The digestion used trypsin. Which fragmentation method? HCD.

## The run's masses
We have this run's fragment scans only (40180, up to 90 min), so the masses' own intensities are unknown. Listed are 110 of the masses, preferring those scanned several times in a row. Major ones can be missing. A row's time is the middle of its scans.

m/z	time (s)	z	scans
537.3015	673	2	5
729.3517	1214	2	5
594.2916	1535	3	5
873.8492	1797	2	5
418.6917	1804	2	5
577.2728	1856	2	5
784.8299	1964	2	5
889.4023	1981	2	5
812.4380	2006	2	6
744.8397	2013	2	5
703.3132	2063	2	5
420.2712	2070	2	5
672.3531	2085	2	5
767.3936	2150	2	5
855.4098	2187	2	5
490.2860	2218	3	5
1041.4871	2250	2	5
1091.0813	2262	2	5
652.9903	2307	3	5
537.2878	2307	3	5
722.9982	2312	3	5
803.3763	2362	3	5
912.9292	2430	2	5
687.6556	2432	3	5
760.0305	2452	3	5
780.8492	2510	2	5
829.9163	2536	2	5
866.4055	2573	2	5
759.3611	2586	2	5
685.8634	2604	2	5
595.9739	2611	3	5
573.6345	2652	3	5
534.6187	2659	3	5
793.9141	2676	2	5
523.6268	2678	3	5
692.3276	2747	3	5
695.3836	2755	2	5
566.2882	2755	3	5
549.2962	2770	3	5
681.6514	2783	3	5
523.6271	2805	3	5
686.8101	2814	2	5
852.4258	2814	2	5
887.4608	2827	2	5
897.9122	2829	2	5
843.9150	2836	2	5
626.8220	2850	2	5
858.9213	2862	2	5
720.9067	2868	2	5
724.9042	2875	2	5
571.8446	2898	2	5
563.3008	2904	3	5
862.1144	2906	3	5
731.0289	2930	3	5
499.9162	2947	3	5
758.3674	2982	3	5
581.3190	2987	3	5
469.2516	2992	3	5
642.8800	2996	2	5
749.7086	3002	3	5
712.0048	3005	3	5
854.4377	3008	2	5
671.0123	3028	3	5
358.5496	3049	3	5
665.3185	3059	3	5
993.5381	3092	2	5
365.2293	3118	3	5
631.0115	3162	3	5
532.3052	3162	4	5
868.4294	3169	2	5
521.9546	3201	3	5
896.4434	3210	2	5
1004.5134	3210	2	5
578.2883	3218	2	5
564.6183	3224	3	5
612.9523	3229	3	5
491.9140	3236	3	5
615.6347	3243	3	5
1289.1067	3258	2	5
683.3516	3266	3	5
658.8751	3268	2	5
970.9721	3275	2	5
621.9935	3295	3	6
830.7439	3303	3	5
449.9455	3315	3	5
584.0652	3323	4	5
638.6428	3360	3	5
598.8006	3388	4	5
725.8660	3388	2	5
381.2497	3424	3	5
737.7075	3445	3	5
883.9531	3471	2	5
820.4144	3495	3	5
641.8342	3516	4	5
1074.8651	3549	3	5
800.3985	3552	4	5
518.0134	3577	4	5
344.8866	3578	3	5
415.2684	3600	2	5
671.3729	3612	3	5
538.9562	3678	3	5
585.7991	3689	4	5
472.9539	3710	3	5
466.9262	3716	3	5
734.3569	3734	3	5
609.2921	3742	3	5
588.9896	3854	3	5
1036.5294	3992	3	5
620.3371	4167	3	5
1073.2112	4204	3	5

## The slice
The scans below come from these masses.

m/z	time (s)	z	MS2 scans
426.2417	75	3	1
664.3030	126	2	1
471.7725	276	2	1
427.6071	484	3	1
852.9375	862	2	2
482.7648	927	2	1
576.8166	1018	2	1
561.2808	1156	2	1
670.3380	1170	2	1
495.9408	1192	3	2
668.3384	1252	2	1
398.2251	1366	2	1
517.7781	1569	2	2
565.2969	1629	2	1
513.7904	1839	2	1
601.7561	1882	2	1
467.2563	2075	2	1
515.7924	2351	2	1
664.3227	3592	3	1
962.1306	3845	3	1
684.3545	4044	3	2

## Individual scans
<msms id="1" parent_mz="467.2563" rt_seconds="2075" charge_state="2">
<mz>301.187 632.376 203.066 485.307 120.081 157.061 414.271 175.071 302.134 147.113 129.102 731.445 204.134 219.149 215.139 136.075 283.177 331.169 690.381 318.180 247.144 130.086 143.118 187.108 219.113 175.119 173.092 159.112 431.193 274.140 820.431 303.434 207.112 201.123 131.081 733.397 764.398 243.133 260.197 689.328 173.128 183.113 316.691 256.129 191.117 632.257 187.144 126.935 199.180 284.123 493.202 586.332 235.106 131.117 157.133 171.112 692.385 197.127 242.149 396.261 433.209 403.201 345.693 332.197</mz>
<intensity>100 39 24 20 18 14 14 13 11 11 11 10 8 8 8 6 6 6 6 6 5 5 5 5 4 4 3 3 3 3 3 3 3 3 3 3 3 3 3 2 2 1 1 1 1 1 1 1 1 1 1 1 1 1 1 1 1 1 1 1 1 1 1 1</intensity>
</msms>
Fragment matches:
* 147.113 = y1 +K
* 204.134 = y2 +G
* 301.187 = y3 +P
* 414.271 = y4 +L
* 485.307 = y5 +A
* 632.376 = y6 +F
* 316.691 = y6^2
* 731.445 = y7 +V
* 203.066 = b2 +SD
* 302.134 = b3 +V
* 129.102 = y1-H2O
* 130.086 = y1-NH3
* 187.108 = y2-NH3
* 283.177 = y3-H2O
* 396.261 = y4-H2O
* 284.123 = b3-H2O
* 431.193 = b4-H2O
* 175.071 = a2
* 274.140 = a3
* 191.117 = internal-FA-CO
* 219.113 = internal-FA
* 219.149 = internal-VF-CO
* 247.144 = internal-VF
* 318.180 = internal-VFA
* 332.197 = internal-FAL
* 433.209 = internal-DVFA
* 120.081 = imm(F)
Possible peptides:
  SDVFALPGK | firm

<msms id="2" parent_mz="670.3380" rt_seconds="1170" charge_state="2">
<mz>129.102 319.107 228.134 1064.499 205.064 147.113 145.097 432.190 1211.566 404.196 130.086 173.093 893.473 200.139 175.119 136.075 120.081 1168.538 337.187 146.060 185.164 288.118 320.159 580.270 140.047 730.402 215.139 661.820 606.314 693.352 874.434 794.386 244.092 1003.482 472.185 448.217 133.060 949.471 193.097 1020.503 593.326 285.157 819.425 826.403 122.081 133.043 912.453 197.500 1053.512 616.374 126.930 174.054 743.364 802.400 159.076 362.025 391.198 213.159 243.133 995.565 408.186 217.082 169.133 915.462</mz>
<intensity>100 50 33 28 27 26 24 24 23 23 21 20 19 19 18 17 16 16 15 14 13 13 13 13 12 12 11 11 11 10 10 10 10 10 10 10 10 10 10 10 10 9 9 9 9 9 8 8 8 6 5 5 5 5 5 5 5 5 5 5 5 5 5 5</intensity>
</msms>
Fragment matches:
* 147.113 = y1 +K
* 337.187 = y2 +W[Trp->Kynurenin]
* 580.270 = y4 +NE
* 693.352 = y5 +I
* 949.471 = y7 +QQ
* 1064.499 = y8 +D
* 1211.566 = y9 +F
* 391.198 = b3 +KFD
* 874.434 = b7
* 1003.482 = b8 +E
* 129.102 = y1-H2O
* 130.086 = y1-NH3
* 320.159 = y2-NH3
* 448.217 = y3-H2O
* 743.364 = b6-NH3
* 661.820 = p-NH3^2
* 120.081 = imm(F)
Possible peptides:
  KFDQQINEW[Trp->Kynurenin]K | good

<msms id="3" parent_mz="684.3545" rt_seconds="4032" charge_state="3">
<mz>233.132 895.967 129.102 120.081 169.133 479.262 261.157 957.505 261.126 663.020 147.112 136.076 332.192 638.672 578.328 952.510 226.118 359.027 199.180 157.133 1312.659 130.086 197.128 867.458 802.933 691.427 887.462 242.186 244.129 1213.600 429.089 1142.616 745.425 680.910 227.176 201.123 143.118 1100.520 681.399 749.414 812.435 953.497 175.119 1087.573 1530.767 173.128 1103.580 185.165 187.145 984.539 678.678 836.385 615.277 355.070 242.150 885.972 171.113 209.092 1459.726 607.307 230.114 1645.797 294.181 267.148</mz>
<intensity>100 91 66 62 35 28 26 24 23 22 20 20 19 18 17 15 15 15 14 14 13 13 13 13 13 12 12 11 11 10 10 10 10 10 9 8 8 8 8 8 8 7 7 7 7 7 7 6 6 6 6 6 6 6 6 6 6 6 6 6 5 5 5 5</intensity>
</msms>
Fragment matches:
* 147.112 = y1 +K
* 261.157 = y2 +N
* 332.192 = y3 +A
* 479.262 = y4 +F
* 578.328 = y5 +V
* 680.910 = y12^2
* 745.425 = y13^2 +E
* 802.933 = y14^2 +D
* 867.458 = y15^2 +E
* 952.510 = y17^2 +LG
* 261.126 = b2 +M[Oxidation]L
* 895.967 = b16^2
* 129.102 = y1-H2O
* 130.086 = y1-NH3
* 244.129 = y2-NH3
* 887.462 = y16-NH3^2
* 197.128 = b2-CH4SO
* 615.277 = b11-H2O^2
* 233.132 = a2
* 663.020 = p-CH4SO^3
* 678.678 = p-NH3^3
* 143.118 = internal-LG-CO
* 171.113 = internal-LG
* 199.180 = internal-LL-CO
* 227.176 = internal-LL
* 120.081 = imm(F)
Possible peptides:
  M[Oxidation]LGEDELRDATLLVFANK | fair
  M[Oxidation]LGEDELRDATILVFANK | speculative
These differ only by I and L, which have the same mass.

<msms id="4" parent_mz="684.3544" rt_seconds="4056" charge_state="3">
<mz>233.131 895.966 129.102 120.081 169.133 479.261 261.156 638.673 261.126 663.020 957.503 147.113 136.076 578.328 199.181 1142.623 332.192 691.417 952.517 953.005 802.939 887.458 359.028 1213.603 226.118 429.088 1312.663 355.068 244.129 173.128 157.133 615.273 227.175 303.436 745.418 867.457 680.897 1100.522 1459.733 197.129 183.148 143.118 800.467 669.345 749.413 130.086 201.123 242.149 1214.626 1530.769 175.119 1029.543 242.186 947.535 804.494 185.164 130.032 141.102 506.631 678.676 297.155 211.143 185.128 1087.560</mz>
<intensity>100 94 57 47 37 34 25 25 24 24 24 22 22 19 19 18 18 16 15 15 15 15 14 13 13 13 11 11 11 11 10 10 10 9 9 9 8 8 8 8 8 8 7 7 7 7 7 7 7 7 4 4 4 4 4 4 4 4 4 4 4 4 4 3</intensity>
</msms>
Fragment matches:
* 147.113 = y1 +K
* 261.156 = y2 +N
* 332.192 = y3 +A
* 479.261 = y4 +F
* 578.328 = y5 +V
* 691.417 = y6 +L
* 804.494 = y7 +L
* 680.897 = y12^2
* 745.418 = y13^2 +E
* 802.939 = y14^2 +D
* 867.457 = y15^2 +E
* 952.517 = y17^2 +LG
* 261.126 = b2 +M[Oxidation]L
* 895.966 = b16^2
* 129.102 = y1-H2O
* 130.086 = y1-NH3
* 244.129 = y2-NH3
* 887.458 = y16-NH3^2
* 197.129 = b2-CH4SO
* 615.273 = b11-H2O^2
* 233.131 = a2
* 663.020 = p-CH4SO^3
* 678.676 = p-NH3^3
* 199.181 = internal-LL-CO
* 227.175 = internal-LL
* 120.081 = imm(F)
Possible peptides:
  M[Oxidation]LGEDELRDATLLVFANK | fair
  M[Oxidation]LGEDELRDATILVFANK | speculative
These differ only by I and L, which have the same mass.

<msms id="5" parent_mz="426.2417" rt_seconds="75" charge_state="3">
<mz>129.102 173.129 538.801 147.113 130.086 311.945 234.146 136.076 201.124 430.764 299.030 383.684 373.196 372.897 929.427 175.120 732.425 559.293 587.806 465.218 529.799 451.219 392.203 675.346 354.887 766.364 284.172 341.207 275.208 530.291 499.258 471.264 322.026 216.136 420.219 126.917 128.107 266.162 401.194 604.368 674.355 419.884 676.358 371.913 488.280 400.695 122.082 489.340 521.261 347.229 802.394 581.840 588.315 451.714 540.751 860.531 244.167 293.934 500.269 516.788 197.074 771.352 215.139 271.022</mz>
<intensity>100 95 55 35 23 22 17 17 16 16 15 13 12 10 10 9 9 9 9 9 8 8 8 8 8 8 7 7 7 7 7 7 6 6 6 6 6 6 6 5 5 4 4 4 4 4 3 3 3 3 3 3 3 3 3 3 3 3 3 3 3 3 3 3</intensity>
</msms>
Fragment matches:
* 147.113 = y1 +K
* 275.208 = y2 +K
* 489.340 = y4 +TL
* 604.368 = y5 +D
* 732.425 = y6 +Q
* 430.764 = y7^2 +K
* 488.280 = y8^2 +D
* 538.801 = y9^2 +T
* 201.124 = b2 +TV
* 129.102 = y1-H2O
* 130.086 = y1-NH3
* 529.799 = y9-H2O^2
* 530.291 = y9-NH3^2
* 771.352 = b7-NH3
* 173.129 = a2
* 215.139 = internal-TL
Possible peptides:
  TVTDKQDTLKK | firm

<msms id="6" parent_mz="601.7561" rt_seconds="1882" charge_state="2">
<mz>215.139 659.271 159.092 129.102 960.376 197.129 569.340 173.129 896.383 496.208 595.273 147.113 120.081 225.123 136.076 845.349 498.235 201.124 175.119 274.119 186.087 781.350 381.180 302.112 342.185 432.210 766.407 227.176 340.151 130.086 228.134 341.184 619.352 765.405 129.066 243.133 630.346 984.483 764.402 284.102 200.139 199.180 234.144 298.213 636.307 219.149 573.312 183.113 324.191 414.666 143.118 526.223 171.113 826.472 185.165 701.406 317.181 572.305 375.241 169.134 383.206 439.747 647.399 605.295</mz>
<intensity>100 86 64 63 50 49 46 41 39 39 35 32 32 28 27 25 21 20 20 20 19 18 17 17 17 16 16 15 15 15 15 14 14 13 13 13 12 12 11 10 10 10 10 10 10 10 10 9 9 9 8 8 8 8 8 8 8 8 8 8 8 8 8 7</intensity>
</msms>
Fragment matches:
* 147.113 = y1 +K
* 234.144 = y2 +S
* 381.180 = y3 +M[Oxidation]
* 496.208 = y4 +D
* 659.271 = y5 +Y
* 845.349 = y6 +W
* 960.376 = y7 +D
* 243.133 = b2 +EI
* 129.102 = y1-H2O
* 130.086 = y1-NH3
* 317.181 = y3-CH4SO
* 432.210 = y4-CH4SO
* 595.273 = y5-CH4SO
* 781.350 = y6-CH4SO
* 414.666 = y6-NH3^2
* 896.383 = y7-CH4SO
* 225.123 = b2-H2O
* 340.151 = b3-H2O
* 215.139 = a2
* 274.119 = internal-DW-CO
* 302.112 = internal-DW
* 136.076 = imm(Y)
* 159.092 = imm(W)
Possible peptides:
  EIDWYDM[Oxidation]SK | firm

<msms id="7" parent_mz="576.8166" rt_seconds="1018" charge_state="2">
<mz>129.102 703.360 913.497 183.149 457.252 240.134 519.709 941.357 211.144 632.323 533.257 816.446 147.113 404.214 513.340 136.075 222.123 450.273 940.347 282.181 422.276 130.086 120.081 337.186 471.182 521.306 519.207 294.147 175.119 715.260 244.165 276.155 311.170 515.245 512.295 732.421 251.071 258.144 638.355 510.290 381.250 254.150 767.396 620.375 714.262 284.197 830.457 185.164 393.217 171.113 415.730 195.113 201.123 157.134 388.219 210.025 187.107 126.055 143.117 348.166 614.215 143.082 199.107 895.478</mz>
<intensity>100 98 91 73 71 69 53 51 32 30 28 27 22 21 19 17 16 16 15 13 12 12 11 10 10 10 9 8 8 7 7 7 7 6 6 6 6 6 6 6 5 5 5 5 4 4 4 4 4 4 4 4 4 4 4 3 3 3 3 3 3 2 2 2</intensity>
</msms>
Fragment matches:
* 147.113 = y1 +K
* 276.155 = y2 +E
* 404.214 = y4 +GA
* 533.257 = y5 +E
* 632.323 = y6 +V
* 703.360 = y7 +A
* 816.446 = y8 +I
* 913.497 = y9 +P
* 457.252 = y9^2
* 240.134 = b2 +[Gln->pyro-Glu]-QK
* 337.186 = b3 +P
* 450.273 = b4 +I
* 521.306 = b5 +A
* 620.375 = b6 +V
* 129.102 = y1-H2O
* 130.086 = y1-NH3
* 258.144 = y2-H2O
* 515.245 = y5-H2O
* 895.478 = y9-H2O
* 512.295 = y10-H2O^2
* 222.123 = b2-H2O
* 422.276 = a4
* 143.117 = internal-AV-CO
* 171.113 = internal-AV
* 183.149 = internal-PI-CO
* 211.144 = internal-PI
* 282.181 = internal-PIA
* 284.197 = internal-IAV
* 381.250 = internal-PIAV
* 510.290 = internal-PIAVE
Possible peptides:
  [Gln->pyro-Glu]-QKPIAVEGAEK | firm

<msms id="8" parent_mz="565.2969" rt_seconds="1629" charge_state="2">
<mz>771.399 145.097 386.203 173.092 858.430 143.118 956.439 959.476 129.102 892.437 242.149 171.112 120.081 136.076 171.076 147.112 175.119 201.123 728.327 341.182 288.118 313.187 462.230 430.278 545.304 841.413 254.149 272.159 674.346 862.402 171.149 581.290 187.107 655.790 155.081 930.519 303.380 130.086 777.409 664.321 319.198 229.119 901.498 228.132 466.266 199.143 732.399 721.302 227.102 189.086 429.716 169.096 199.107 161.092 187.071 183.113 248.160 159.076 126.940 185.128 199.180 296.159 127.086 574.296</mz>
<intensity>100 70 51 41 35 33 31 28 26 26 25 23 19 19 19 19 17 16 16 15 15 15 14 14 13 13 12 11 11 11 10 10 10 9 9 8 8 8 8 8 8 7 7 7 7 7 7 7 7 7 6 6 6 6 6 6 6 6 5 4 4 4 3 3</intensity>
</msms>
Fragment matches:
* 175.119 = y1 +R
* 430.278 = y4 +LAA
* 545.304 = y5 +D
* 674.346 = y6 +E
* 771.399 = y7 +P
* 386.203 = y7^2
* 858.430 = y8 +S
* 429.716 = y8^2
* 959.476 = y9 +T
* 171.112 = b2 +GL
* 272.159 = b3 +T
* 254.149 = b3-H2O
* 341.182 = b4-H2O
* 143.118 = a2
Possible peptides:
  GLTSPEDLAAR | firm

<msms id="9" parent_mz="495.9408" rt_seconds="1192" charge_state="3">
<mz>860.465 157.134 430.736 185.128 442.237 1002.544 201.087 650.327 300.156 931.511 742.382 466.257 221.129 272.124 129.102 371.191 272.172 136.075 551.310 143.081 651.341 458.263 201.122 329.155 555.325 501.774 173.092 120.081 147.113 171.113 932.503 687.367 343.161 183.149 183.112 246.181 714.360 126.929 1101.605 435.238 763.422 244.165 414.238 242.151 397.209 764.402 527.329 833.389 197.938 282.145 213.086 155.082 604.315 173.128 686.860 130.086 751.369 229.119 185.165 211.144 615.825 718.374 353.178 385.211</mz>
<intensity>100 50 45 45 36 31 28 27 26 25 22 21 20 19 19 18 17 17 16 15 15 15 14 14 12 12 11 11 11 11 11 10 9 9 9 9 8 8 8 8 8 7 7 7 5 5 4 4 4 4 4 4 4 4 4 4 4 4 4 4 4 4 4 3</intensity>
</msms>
Fragment matches:
* 147.113 = y1 +K
* 435.238 = y3 +C[Carbamidomethyl]K
* 650.327 = y5 +SQ
* 763.422 = y6 +L
* 860.465 = y7 +P
* 430.736 = y7^2
* 931.511 = y8 +A
* 466.257 = y8^2
* 1002.544 = y9 +A
* 501.774 = y9^2
* 1101.605 = y10 +V
* 551.310 = y10^2
* 615.825 = y11^2 +E
* 651.341 = y12^2 +A
* 686.860 = y13^2 +A
* 185.128 = b2 +IA
* 385.211 = b4 +AE
* 129.102 = y1-H2O
* 130.086 = y1-NH3
* 157.134 = a2
* 143.081 = internal-AA
* 171.113 = internal-VA
* 173.092 = internal-AE-CO
* 173.128 = internal-LS-CO
* 183.112 = internal-LS-H2O
* 183.149 = internal-PL-CO
* 201.087 = internal-AE
* 201.122 = internal-LS
* 211.144 = internal-PL
* 229.119 = internal-EV
* 242.151 = internal-VAA
* 272.124 = internal-AAE
* 282.145 = internal-AEV-H2O
* 300.156 = internal-AEV
* 371.191 = internal-AAEV
* 714.360 = internal-PLSQC[Carbamidomethyl]K
Possible peptides:
  IAAEVAAPLSQC[Carbamidomethyl]KK | firm

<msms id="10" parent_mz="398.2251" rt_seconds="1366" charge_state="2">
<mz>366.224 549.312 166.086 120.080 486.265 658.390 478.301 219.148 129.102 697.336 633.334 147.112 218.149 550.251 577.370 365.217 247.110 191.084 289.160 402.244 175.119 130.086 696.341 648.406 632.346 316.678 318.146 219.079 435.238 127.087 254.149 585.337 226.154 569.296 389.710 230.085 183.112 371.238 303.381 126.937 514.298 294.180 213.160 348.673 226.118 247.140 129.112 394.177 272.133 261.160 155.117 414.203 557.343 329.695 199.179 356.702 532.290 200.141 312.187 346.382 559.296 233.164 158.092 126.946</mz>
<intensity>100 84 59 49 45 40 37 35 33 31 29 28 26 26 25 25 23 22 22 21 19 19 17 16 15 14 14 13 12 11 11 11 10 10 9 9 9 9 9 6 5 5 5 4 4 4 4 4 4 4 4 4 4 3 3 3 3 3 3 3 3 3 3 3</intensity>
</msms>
Fragment matches:
* 147.112 = y1 +K
* 218.149 = y2 +A
* 365.217 = y3 +F
* 478.301 = y4 +L
* 577.370 = y5 +V
* 648.406 = y6 +A
* 219.079 = b2 +M[Oxidation]A
* 318.146 = b3 +V
* 129.102 = y1-H2O
* 130.086 = y1-NH3
* 254.149 = b3-CH4SO
* 514.298 = b5-CH4SO
* 585.337 = b6-CH4SO
* 191.084 = a2
* 366.224 = p-CH4SO^2
* 389.710 = p-NH3^2
* 120.080 = imm(F)
Possible peptides:
  M[Oxidation]AVLFAK | firm

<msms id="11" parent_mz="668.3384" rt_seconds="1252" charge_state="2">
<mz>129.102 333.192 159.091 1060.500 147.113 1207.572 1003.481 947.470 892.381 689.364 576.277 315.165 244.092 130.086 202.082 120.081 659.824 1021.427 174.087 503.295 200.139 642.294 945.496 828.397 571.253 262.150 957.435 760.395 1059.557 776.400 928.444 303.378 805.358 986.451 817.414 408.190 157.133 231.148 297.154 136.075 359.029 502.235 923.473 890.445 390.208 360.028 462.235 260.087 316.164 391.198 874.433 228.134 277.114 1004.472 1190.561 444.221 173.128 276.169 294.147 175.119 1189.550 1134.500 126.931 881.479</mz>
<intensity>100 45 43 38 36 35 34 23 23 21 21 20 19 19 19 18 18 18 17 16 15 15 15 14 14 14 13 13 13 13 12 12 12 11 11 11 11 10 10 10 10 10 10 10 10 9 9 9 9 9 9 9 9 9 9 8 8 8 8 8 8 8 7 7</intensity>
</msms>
Relative to scan 2, the neutral mass is about 4.00 Da lighter. Shared peaks include that scan's b3, b7, b8 and y1. Moved by the same mass: scan 2's y2 to 333.192, y4 to 576.277, y5 to 689.364, y8 to 1060.500, y9 to 1207.572.
Fragment matches:
* 147.113 = y1 +K
* 333.192 = y2 +W
* 462.235 = y3 +E
* 576.277 = y4 +N
* 689.364 = y5 +I
* 817.414 = y6 +Q
* 945.496 = y7 +Q
* 1060.500 = y8 +D
* 1207.572 = y9 +F
* 276.169 = b2 +KF
* 391.198 = b3 +D
* 760.395 = b6 +QQI
* 874.433 = b7 +N
* 1003.481 = b8 +E
* 1189.550 = b9 +W
* 129.102 = y1-H2O
* 130.086 = y1-NH3
* 316.164 = y2-NH3
* 444.221 = y3-H2O
* 928.444 = y7-NH3
* 1190.561 = y9-NH3
* 502.235 = b4-NH3
* 986.451 = b8-NH3
* 659.824 = p-NH3^2
* 200.139 = internal-IN-CO
* 228.134 = internal-IN
* 244.092 = internal-DQ
* 120.081 = imm(F)
* 159.091 = imm(W)
Possible peptides:
  KFDQQINEWK | firm
Probable second peptide in the scan: NSLESYAYNM[Oxidation]K (2+), giving b2 202.082, y2 294.147, b3 315.165, y3 408.190, y4 571.253, y5 642.294, y6 805.358, y7 892.381, y8 1021.427

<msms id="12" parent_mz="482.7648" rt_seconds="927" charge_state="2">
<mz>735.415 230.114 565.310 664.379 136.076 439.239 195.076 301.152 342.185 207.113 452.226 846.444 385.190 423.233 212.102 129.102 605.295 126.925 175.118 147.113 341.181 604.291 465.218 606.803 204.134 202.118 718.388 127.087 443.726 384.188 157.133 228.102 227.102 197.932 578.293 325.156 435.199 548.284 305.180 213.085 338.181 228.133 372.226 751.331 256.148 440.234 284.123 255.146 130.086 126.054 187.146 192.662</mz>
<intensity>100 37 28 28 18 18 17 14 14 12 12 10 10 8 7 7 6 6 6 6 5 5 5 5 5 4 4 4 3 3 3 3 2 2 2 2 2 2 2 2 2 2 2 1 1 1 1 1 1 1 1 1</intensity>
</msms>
Fragment matches:
* 175.118 = y1 +R
* 338.181 = y2 +Y
* 452.226 = y3 +N
* 565.310 = y4 +I
* 664.379 = y5 +V
* 735.415 = y6 +A
* 230.114 = b2 +TQ
* 301.152 = b3 +A
* 435.199 = y3-NH3
* 548.284 = y4-NH3
* 718.388 = y6-NH3
* 846.444 = y7-NH3
* 212.102 = b2-H2O
* 213.085 = b2-NH3
* 284.123 = b3-NH3
* 202.118 = a2
* 228.133 = internal-IN
* 136.076 = imm(Y)
Possible peptides:
  TQAVINYR | firm

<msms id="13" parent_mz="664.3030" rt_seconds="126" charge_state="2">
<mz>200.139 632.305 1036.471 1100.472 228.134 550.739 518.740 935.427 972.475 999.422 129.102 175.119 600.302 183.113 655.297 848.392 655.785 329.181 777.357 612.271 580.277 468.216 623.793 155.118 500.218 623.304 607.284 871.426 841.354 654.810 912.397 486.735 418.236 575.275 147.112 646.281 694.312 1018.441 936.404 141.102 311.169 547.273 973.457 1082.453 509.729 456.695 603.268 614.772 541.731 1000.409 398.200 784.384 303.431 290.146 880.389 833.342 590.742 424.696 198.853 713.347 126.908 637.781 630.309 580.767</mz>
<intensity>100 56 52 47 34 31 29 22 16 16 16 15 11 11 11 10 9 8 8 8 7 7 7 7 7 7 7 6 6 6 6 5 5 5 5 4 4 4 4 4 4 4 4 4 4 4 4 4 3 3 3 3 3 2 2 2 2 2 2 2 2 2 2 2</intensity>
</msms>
Fragment matches:
* 175.119 = y1 +R
* 290.146 = y2 +D
* 418.236 = y3 +K
* 694.312 = y5 +M[Oxidation]E
* 841.354 = y6 +M[Oxidation]
* 912.397 = y7 +A
* 456.695 = y7^2
* 999.422 = y8 +S
* 500.218 = y8^2
* 1100.472 = y9 +T
* 550.739 = y9^2
* 607.284 = y10^2 +I
* 228.134 = b2 +NI
* 329.181 = b3 +T
* 777.357 = y6-CH4SO
* 848.392 = y7-CH4SO
* 424.696 = y7-CH4SO^2
* 935.427 = y8-CH4SO
* 468.216 = y8-CH4SO^2
* 1036.471 = y9-CH4SO
* 1082.453 = y9-H2O
* 518.740 = y9-CH4SO^2
* 541.731 = y9-H2O^2
* 311.169 = b3-H2O
* 398.200 = b4-H2O
* 200.139 = a2
* 632.305 = p-CH4SO^2
* 655.297 = p-H2O^2
* 655.785 = p-NH3^2
Possible peptides:
  NITSAM[Oxidation]M[Oxidation]EKDR | firm

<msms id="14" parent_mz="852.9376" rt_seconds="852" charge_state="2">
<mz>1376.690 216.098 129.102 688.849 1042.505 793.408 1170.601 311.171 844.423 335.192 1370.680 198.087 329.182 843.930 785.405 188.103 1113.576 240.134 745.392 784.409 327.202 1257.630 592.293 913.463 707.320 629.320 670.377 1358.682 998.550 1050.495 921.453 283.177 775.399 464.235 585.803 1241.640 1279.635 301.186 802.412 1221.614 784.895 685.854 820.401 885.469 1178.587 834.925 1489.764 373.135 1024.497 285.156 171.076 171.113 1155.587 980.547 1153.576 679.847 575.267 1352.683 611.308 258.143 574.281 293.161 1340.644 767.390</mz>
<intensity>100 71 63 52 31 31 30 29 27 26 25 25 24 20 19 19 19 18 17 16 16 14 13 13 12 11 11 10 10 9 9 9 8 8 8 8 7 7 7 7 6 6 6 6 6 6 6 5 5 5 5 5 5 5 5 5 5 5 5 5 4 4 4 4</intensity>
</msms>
Fragment matches: -
Possible peptides: no peptide assigned

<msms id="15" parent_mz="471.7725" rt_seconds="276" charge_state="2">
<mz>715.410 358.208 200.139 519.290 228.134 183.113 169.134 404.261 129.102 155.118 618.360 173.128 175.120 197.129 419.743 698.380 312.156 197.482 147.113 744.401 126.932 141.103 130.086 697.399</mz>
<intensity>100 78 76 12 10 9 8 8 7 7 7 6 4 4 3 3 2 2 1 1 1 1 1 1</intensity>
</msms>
Fragment matches: -
Possible peptides: unidentified

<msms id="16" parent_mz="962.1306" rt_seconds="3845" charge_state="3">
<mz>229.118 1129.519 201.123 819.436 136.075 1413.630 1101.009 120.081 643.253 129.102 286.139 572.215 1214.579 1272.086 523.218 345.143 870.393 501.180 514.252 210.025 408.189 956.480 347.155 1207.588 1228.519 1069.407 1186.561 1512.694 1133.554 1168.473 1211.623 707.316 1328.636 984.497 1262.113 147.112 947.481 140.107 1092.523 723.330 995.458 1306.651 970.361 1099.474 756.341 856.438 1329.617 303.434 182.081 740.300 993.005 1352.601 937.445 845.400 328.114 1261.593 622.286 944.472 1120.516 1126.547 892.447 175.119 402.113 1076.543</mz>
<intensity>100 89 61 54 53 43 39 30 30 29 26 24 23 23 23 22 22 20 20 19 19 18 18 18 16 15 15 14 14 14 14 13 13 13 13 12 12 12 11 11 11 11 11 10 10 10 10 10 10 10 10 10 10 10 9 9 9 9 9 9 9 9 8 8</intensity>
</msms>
Fragment matches:
* 147.112 = y1 +K
* 408.189 = y3 +C[Carbamidomethyl]T
* 523.218 = y4 +D
* 622.286 = y5 +V
* 723.330 = y6 +T
* 870.393 = y7 +F
* 1099.474 = y9 +ND
* 1228.519 = y10 +E
* 1413.630 = y12 +GK
* 707.316 = y12^2
* 1512.694 = y13 +V
* 937.445 = y16^2 +TFL
* 1101.009 = y19^2 +PDD
* 1129.519 = y20^2 +G
* 1214.579 = y22^2 +GL
* 1272.086 = y23^2 +D
* 1328.636 = y24^2 +I
* 229.118 = b2 +VE
* 514.252 = b5 +IDG
* 129.102 = y1-H2O
* 1120.516 = y20-H2O^2
* 201.123 = a2
* 286.139 = internal-IDG
* 328.114 = internal-PDD
* 120.081 = imm(F)
Possible peptides:
  VEIDGLGPDDTFLVGKENDFTVDC[Carbamidomethyl]TK | good

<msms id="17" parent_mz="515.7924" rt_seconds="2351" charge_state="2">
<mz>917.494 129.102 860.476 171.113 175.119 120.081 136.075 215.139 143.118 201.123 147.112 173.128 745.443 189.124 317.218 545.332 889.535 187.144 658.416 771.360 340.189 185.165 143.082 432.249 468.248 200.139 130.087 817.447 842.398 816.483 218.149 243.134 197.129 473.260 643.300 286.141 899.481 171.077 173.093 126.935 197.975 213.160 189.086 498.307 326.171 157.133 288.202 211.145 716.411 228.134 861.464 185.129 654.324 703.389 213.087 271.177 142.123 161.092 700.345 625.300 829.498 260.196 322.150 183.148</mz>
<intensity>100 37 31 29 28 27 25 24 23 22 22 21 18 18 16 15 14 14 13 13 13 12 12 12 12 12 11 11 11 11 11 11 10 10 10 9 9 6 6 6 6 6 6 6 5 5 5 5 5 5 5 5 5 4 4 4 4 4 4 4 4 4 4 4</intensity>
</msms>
Fragment matches:
* 147.112 = y1 +K
* 218.149 = y2 +A
* 317.218 = y3 +V
* 432.249 = y4 +D
* 545.332 = y5 +L
* 658.416 = y6 +L
* 745.443 = y7 +S
* 860.476 = y8 +D
* 917.494 = y9 +G
* 171.113 = b2 +IG
* 286.141 = b3 +D
* 129.102 = y1-H2O
* 130.087 = y1-NH3
* 200.139 = y2-H2O
* 201.123 = y2-NH3
* 899.481 = y9-H2O
* 468.248 = b5-H2O
* 143.118 = a2
Possible peptides:
  IGDSLLDVAK | firm

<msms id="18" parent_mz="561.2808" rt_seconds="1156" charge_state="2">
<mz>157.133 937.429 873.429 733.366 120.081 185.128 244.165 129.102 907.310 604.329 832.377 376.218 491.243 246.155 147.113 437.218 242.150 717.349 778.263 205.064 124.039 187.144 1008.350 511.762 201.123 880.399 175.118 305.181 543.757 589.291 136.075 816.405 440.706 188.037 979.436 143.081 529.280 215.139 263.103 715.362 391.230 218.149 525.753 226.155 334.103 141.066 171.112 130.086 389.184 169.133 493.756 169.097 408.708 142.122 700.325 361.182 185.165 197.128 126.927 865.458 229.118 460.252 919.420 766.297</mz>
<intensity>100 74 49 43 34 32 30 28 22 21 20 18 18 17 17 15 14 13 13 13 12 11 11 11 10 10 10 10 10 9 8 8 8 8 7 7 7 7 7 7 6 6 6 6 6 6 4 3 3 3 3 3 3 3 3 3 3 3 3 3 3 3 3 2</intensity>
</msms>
Fragment matches:
* 147.113 = y1 +K
* 218.149 = y2 +A
* 305.181 = y3 +S
* 376.218 = y4 +A
* 491.243 = y5 +D
* 604.329 = y6 +L
* 733.366 = y7 +E
* 880.399 = y8 +M[Oxidation]
* 440.706 = y8^2
* 937.429 = y9 +G
* 525.753 = y10^2 +L
* 185.128 = b2 +AL
* 242.150 = b3 +G
* 389.184 = b4 +M[Oxidation]
* 129.102 = y1-H2O
* 130.086 = y1-NH3
* 201.123 = y2-NH3
* 715.362 = y7-H2O
* 816.405 = y8-CH4SO
* 408.708 = y8-CH4SO^2
* 873.429 = y9-CH4SO
* 919.420 = y9-H2O
* 493.756 = y10-CH4SO^2
* 157.133 = a2
* 529.280 = p-CH4SO^2
* 171.112 = internal-LG
* 205.064 = internal-GM[Oxidation]
* 229.118 = internal-LD
* 334.103 = internal-GM[Oxidation]E
Possible peptides:
  ALGM[Oxidation]ELDASAK | firm

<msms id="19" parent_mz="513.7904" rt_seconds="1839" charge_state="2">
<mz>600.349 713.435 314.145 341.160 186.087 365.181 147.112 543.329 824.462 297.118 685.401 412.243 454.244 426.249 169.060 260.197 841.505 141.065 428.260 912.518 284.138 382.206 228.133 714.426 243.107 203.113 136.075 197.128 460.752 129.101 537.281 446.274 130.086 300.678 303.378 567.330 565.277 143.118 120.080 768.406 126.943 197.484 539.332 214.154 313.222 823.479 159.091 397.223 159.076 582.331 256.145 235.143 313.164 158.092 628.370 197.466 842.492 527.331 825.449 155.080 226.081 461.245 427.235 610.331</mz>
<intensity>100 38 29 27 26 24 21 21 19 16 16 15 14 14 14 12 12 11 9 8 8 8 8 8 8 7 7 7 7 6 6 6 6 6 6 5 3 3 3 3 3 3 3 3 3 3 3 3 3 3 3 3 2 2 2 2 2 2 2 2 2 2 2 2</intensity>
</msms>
Fragment matches:
* 147.112 = y1 +K
* 260.197 = y2 +I
* 446.274 = y3 +W
* 543.329 = y4 +P
* 600.349 = y5 +G
* 300.678 = y5^2
* 713.435 = y6 +I
* 186.087 = b2 +AN
* 314.145 = b3 +Q
* 129.101 = y1-H2O
* 130.086 = y1-NH3
* 824.462 = y7-NH3
* 169.060 = b2-NH3
* 297.118 = b3-NH3
* 158.092 = a2
* 155.080 = internal-GP
* 243.107 = internal-NQ
* 256.145 = internal-PW-CO
* 284.138 = internal-PW
* 341.160 = internal-GPW
* 397.223 = internal-PWI
* 454.244 = internal-IGPW
* 159.091 = imm(W)
Possible peptides:
  ANQIGPWIK | firm

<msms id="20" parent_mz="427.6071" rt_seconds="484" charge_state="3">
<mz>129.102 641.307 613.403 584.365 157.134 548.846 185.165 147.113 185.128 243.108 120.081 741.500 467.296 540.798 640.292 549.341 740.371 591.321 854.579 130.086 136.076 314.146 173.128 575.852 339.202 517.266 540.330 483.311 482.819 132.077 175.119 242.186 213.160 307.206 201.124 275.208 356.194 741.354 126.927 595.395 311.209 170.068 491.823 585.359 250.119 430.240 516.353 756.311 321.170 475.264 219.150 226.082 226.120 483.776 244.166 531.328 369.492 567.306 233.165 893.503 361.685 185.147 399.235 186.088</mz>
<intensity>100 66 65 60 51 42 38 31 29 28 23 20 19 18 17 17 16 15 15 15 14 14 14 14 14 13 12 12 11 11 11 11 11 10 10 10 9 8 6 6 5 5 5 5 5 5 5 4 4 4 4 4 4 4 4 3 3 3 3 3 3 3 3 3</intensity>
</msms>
Fragment matches:
* 147.113 = y1 +K
* 275.208 = y2 +K
* 516.353 = y5 +GAI
* 613.403 = y6 +P
* 307.206 = y6^2
* 741.500 = y7 +K
* 854.579 = y8 +I
* 491.823 = y9^2 +Q
* 548.846 = y10^2 +N
* 584.365 = y11^2 +A
* 185.128 = b2 +LA
* 129.102 = y1-H2O
* 130.086 = y1-NH3
* 483.311 = y9-NH3^2
* 540.330 = y10-NH3^2
* 575.852 = y11-NH3^2
* 157.134 = a2
* 226.120 = internal-PGA
* 314.146 = internal-ANQ
* 339.202 = internal-PGAI
* 356.194 = internal-NQI
* 467.296 = internal-QIKP
Possible peptides:
  LANQIKPGAIKK | firm

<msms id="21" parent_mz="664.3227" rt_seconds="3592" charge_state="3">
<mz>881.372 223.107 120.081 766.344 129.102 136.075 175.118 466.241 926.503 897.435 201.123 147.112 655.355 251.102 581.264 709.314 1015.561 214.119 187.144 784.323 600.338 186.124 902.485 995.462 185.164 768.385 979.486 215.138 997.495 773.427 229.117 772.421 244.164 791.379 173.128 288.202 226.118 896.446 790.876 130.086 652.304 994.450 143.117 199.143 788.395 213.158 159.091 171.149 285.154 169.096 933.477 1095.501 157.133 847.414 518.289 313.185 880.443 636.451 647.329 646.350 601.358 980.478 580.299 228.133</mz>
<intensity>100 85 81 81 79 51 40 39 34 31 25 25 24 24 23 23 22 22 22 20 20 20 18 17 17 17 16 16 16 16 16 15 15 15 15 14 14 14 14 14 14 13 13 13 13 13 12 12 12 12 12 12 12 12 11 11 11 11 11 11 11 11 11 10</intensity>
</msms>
Fragment matches:
* 175.118 = y1 +R
* 466.241 = y4 +SGF
* 581.264 = y5 +D
* 652.304 = y6 +A
* 766.344 = y8 +GG
* 881.372 = y9 +D
* 994.450 = y10 +L
* 1095.501 = y11 +T
* 251.102 = b2 +SY
* 768.385 = b6
* 896.446 = b7 +Q
* 997.495 = b8 +T
* 788.395 = y15-H2O^2
* 979.486 = b8-H2O
* 980.478 = b8-NH3
* 223.107 = a2
* 187.144 = internal-TL-CO
* 201.123 = internal-LD-CO
* 215.138 = internal-TL
* 229.117 = internal-LD
* 120.081 = imm(F)
* 136.075 = imm(Y)
Possible peptides:
  SYFKELQTLDGGADSGFR | firm

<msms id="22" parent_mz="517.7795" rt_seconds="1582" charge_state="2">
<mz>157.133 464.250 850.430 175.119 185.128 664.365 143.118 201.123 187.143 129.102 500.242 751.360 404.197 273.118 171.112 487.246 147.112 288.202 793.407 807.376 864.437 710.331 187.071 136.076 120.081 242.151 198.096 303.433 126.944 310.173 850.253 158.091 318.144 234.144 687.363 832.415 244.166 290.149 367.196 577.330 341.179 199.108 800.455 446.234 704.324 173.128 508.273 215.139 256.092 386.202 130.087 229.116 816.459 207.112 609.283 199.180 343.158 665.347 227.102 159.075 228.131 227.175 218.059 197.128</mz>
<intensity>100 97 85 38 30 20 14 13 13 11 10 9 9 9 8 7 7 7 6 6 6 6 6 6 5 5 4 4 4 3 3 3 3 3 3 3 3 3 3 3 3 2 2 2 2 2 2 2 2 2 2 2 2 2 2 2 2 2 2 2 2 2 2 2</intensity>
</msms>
Fragment matches:
* 147.112 = y1 +K
* 310.173 = y2 +Y
* 367.196 = y3 +G
* 464.250 = y4 +P
* 577.330 = y5 +I
* 664.365 = y6 +S
* 793.407 = y7 +E
* 850.430 = y8 +G
* 185.128 = b2 +AL
* 242.151 = b3 +G
* 129.102 = y1-H2O
* 130.087 = y1-NH3
* 832.415 = y8-H2O
* 157.133 = a2
* 143.118 = internal-LG-CO
* 159.075 = internal-GE-CO
* 171.112 = internal-LG
* 173.128 = internal-SI-CO
* 187.071 = internal-GE
* 201.123 = internal-SI
* 318.144 = internal-PGY
* 136.076 = imm(Y)
Possible peptides:
  ALGESIPGYK | firm

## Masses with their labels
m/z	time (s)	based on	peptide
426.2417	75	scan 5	TVTDKQDTLKK
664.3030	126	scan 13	NITSAM[Oxidation]M[Oxidation]EKDR
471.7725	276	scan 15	unassigned
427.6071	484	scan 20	LANQIKPGAIKK
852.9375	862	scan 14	unassigned
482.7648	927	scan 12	TQAVINYR
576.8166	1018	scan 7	[Gln->pyro-Glu]-QKPIAVEGAEK
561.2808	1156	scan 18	ALGM[Oxidation]ELDASAK
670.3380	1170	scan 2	KFDQQINEW[Trp->Kynurenin]K
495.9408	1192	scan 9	IAAEVAAPLSQC[Carbamidomethyl]KK
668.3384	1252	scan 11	KFDQQINEWK
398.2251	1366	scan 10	M[Oxidation]AVLFAK
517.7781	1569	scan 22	ALGESIPGYK
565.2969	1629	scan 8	GLTSPEDLAAR
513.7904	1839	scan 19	ANQIGPWIK
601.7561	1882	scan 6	EIDWYDM[Oxidation]SK
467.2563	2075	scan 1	SDVFALPGK
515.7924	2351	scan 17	IGDSLLDVAK
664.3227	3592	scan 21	SYFKELQTLDGGADSGFR
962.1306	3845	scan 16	VEIDGLGPDDTFLVGKENDFTVDC[Carbamidomethyl]TK
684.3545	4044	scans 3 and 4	M[Oxidation]LGEDELRDATLLVFANK (I or L uncertain)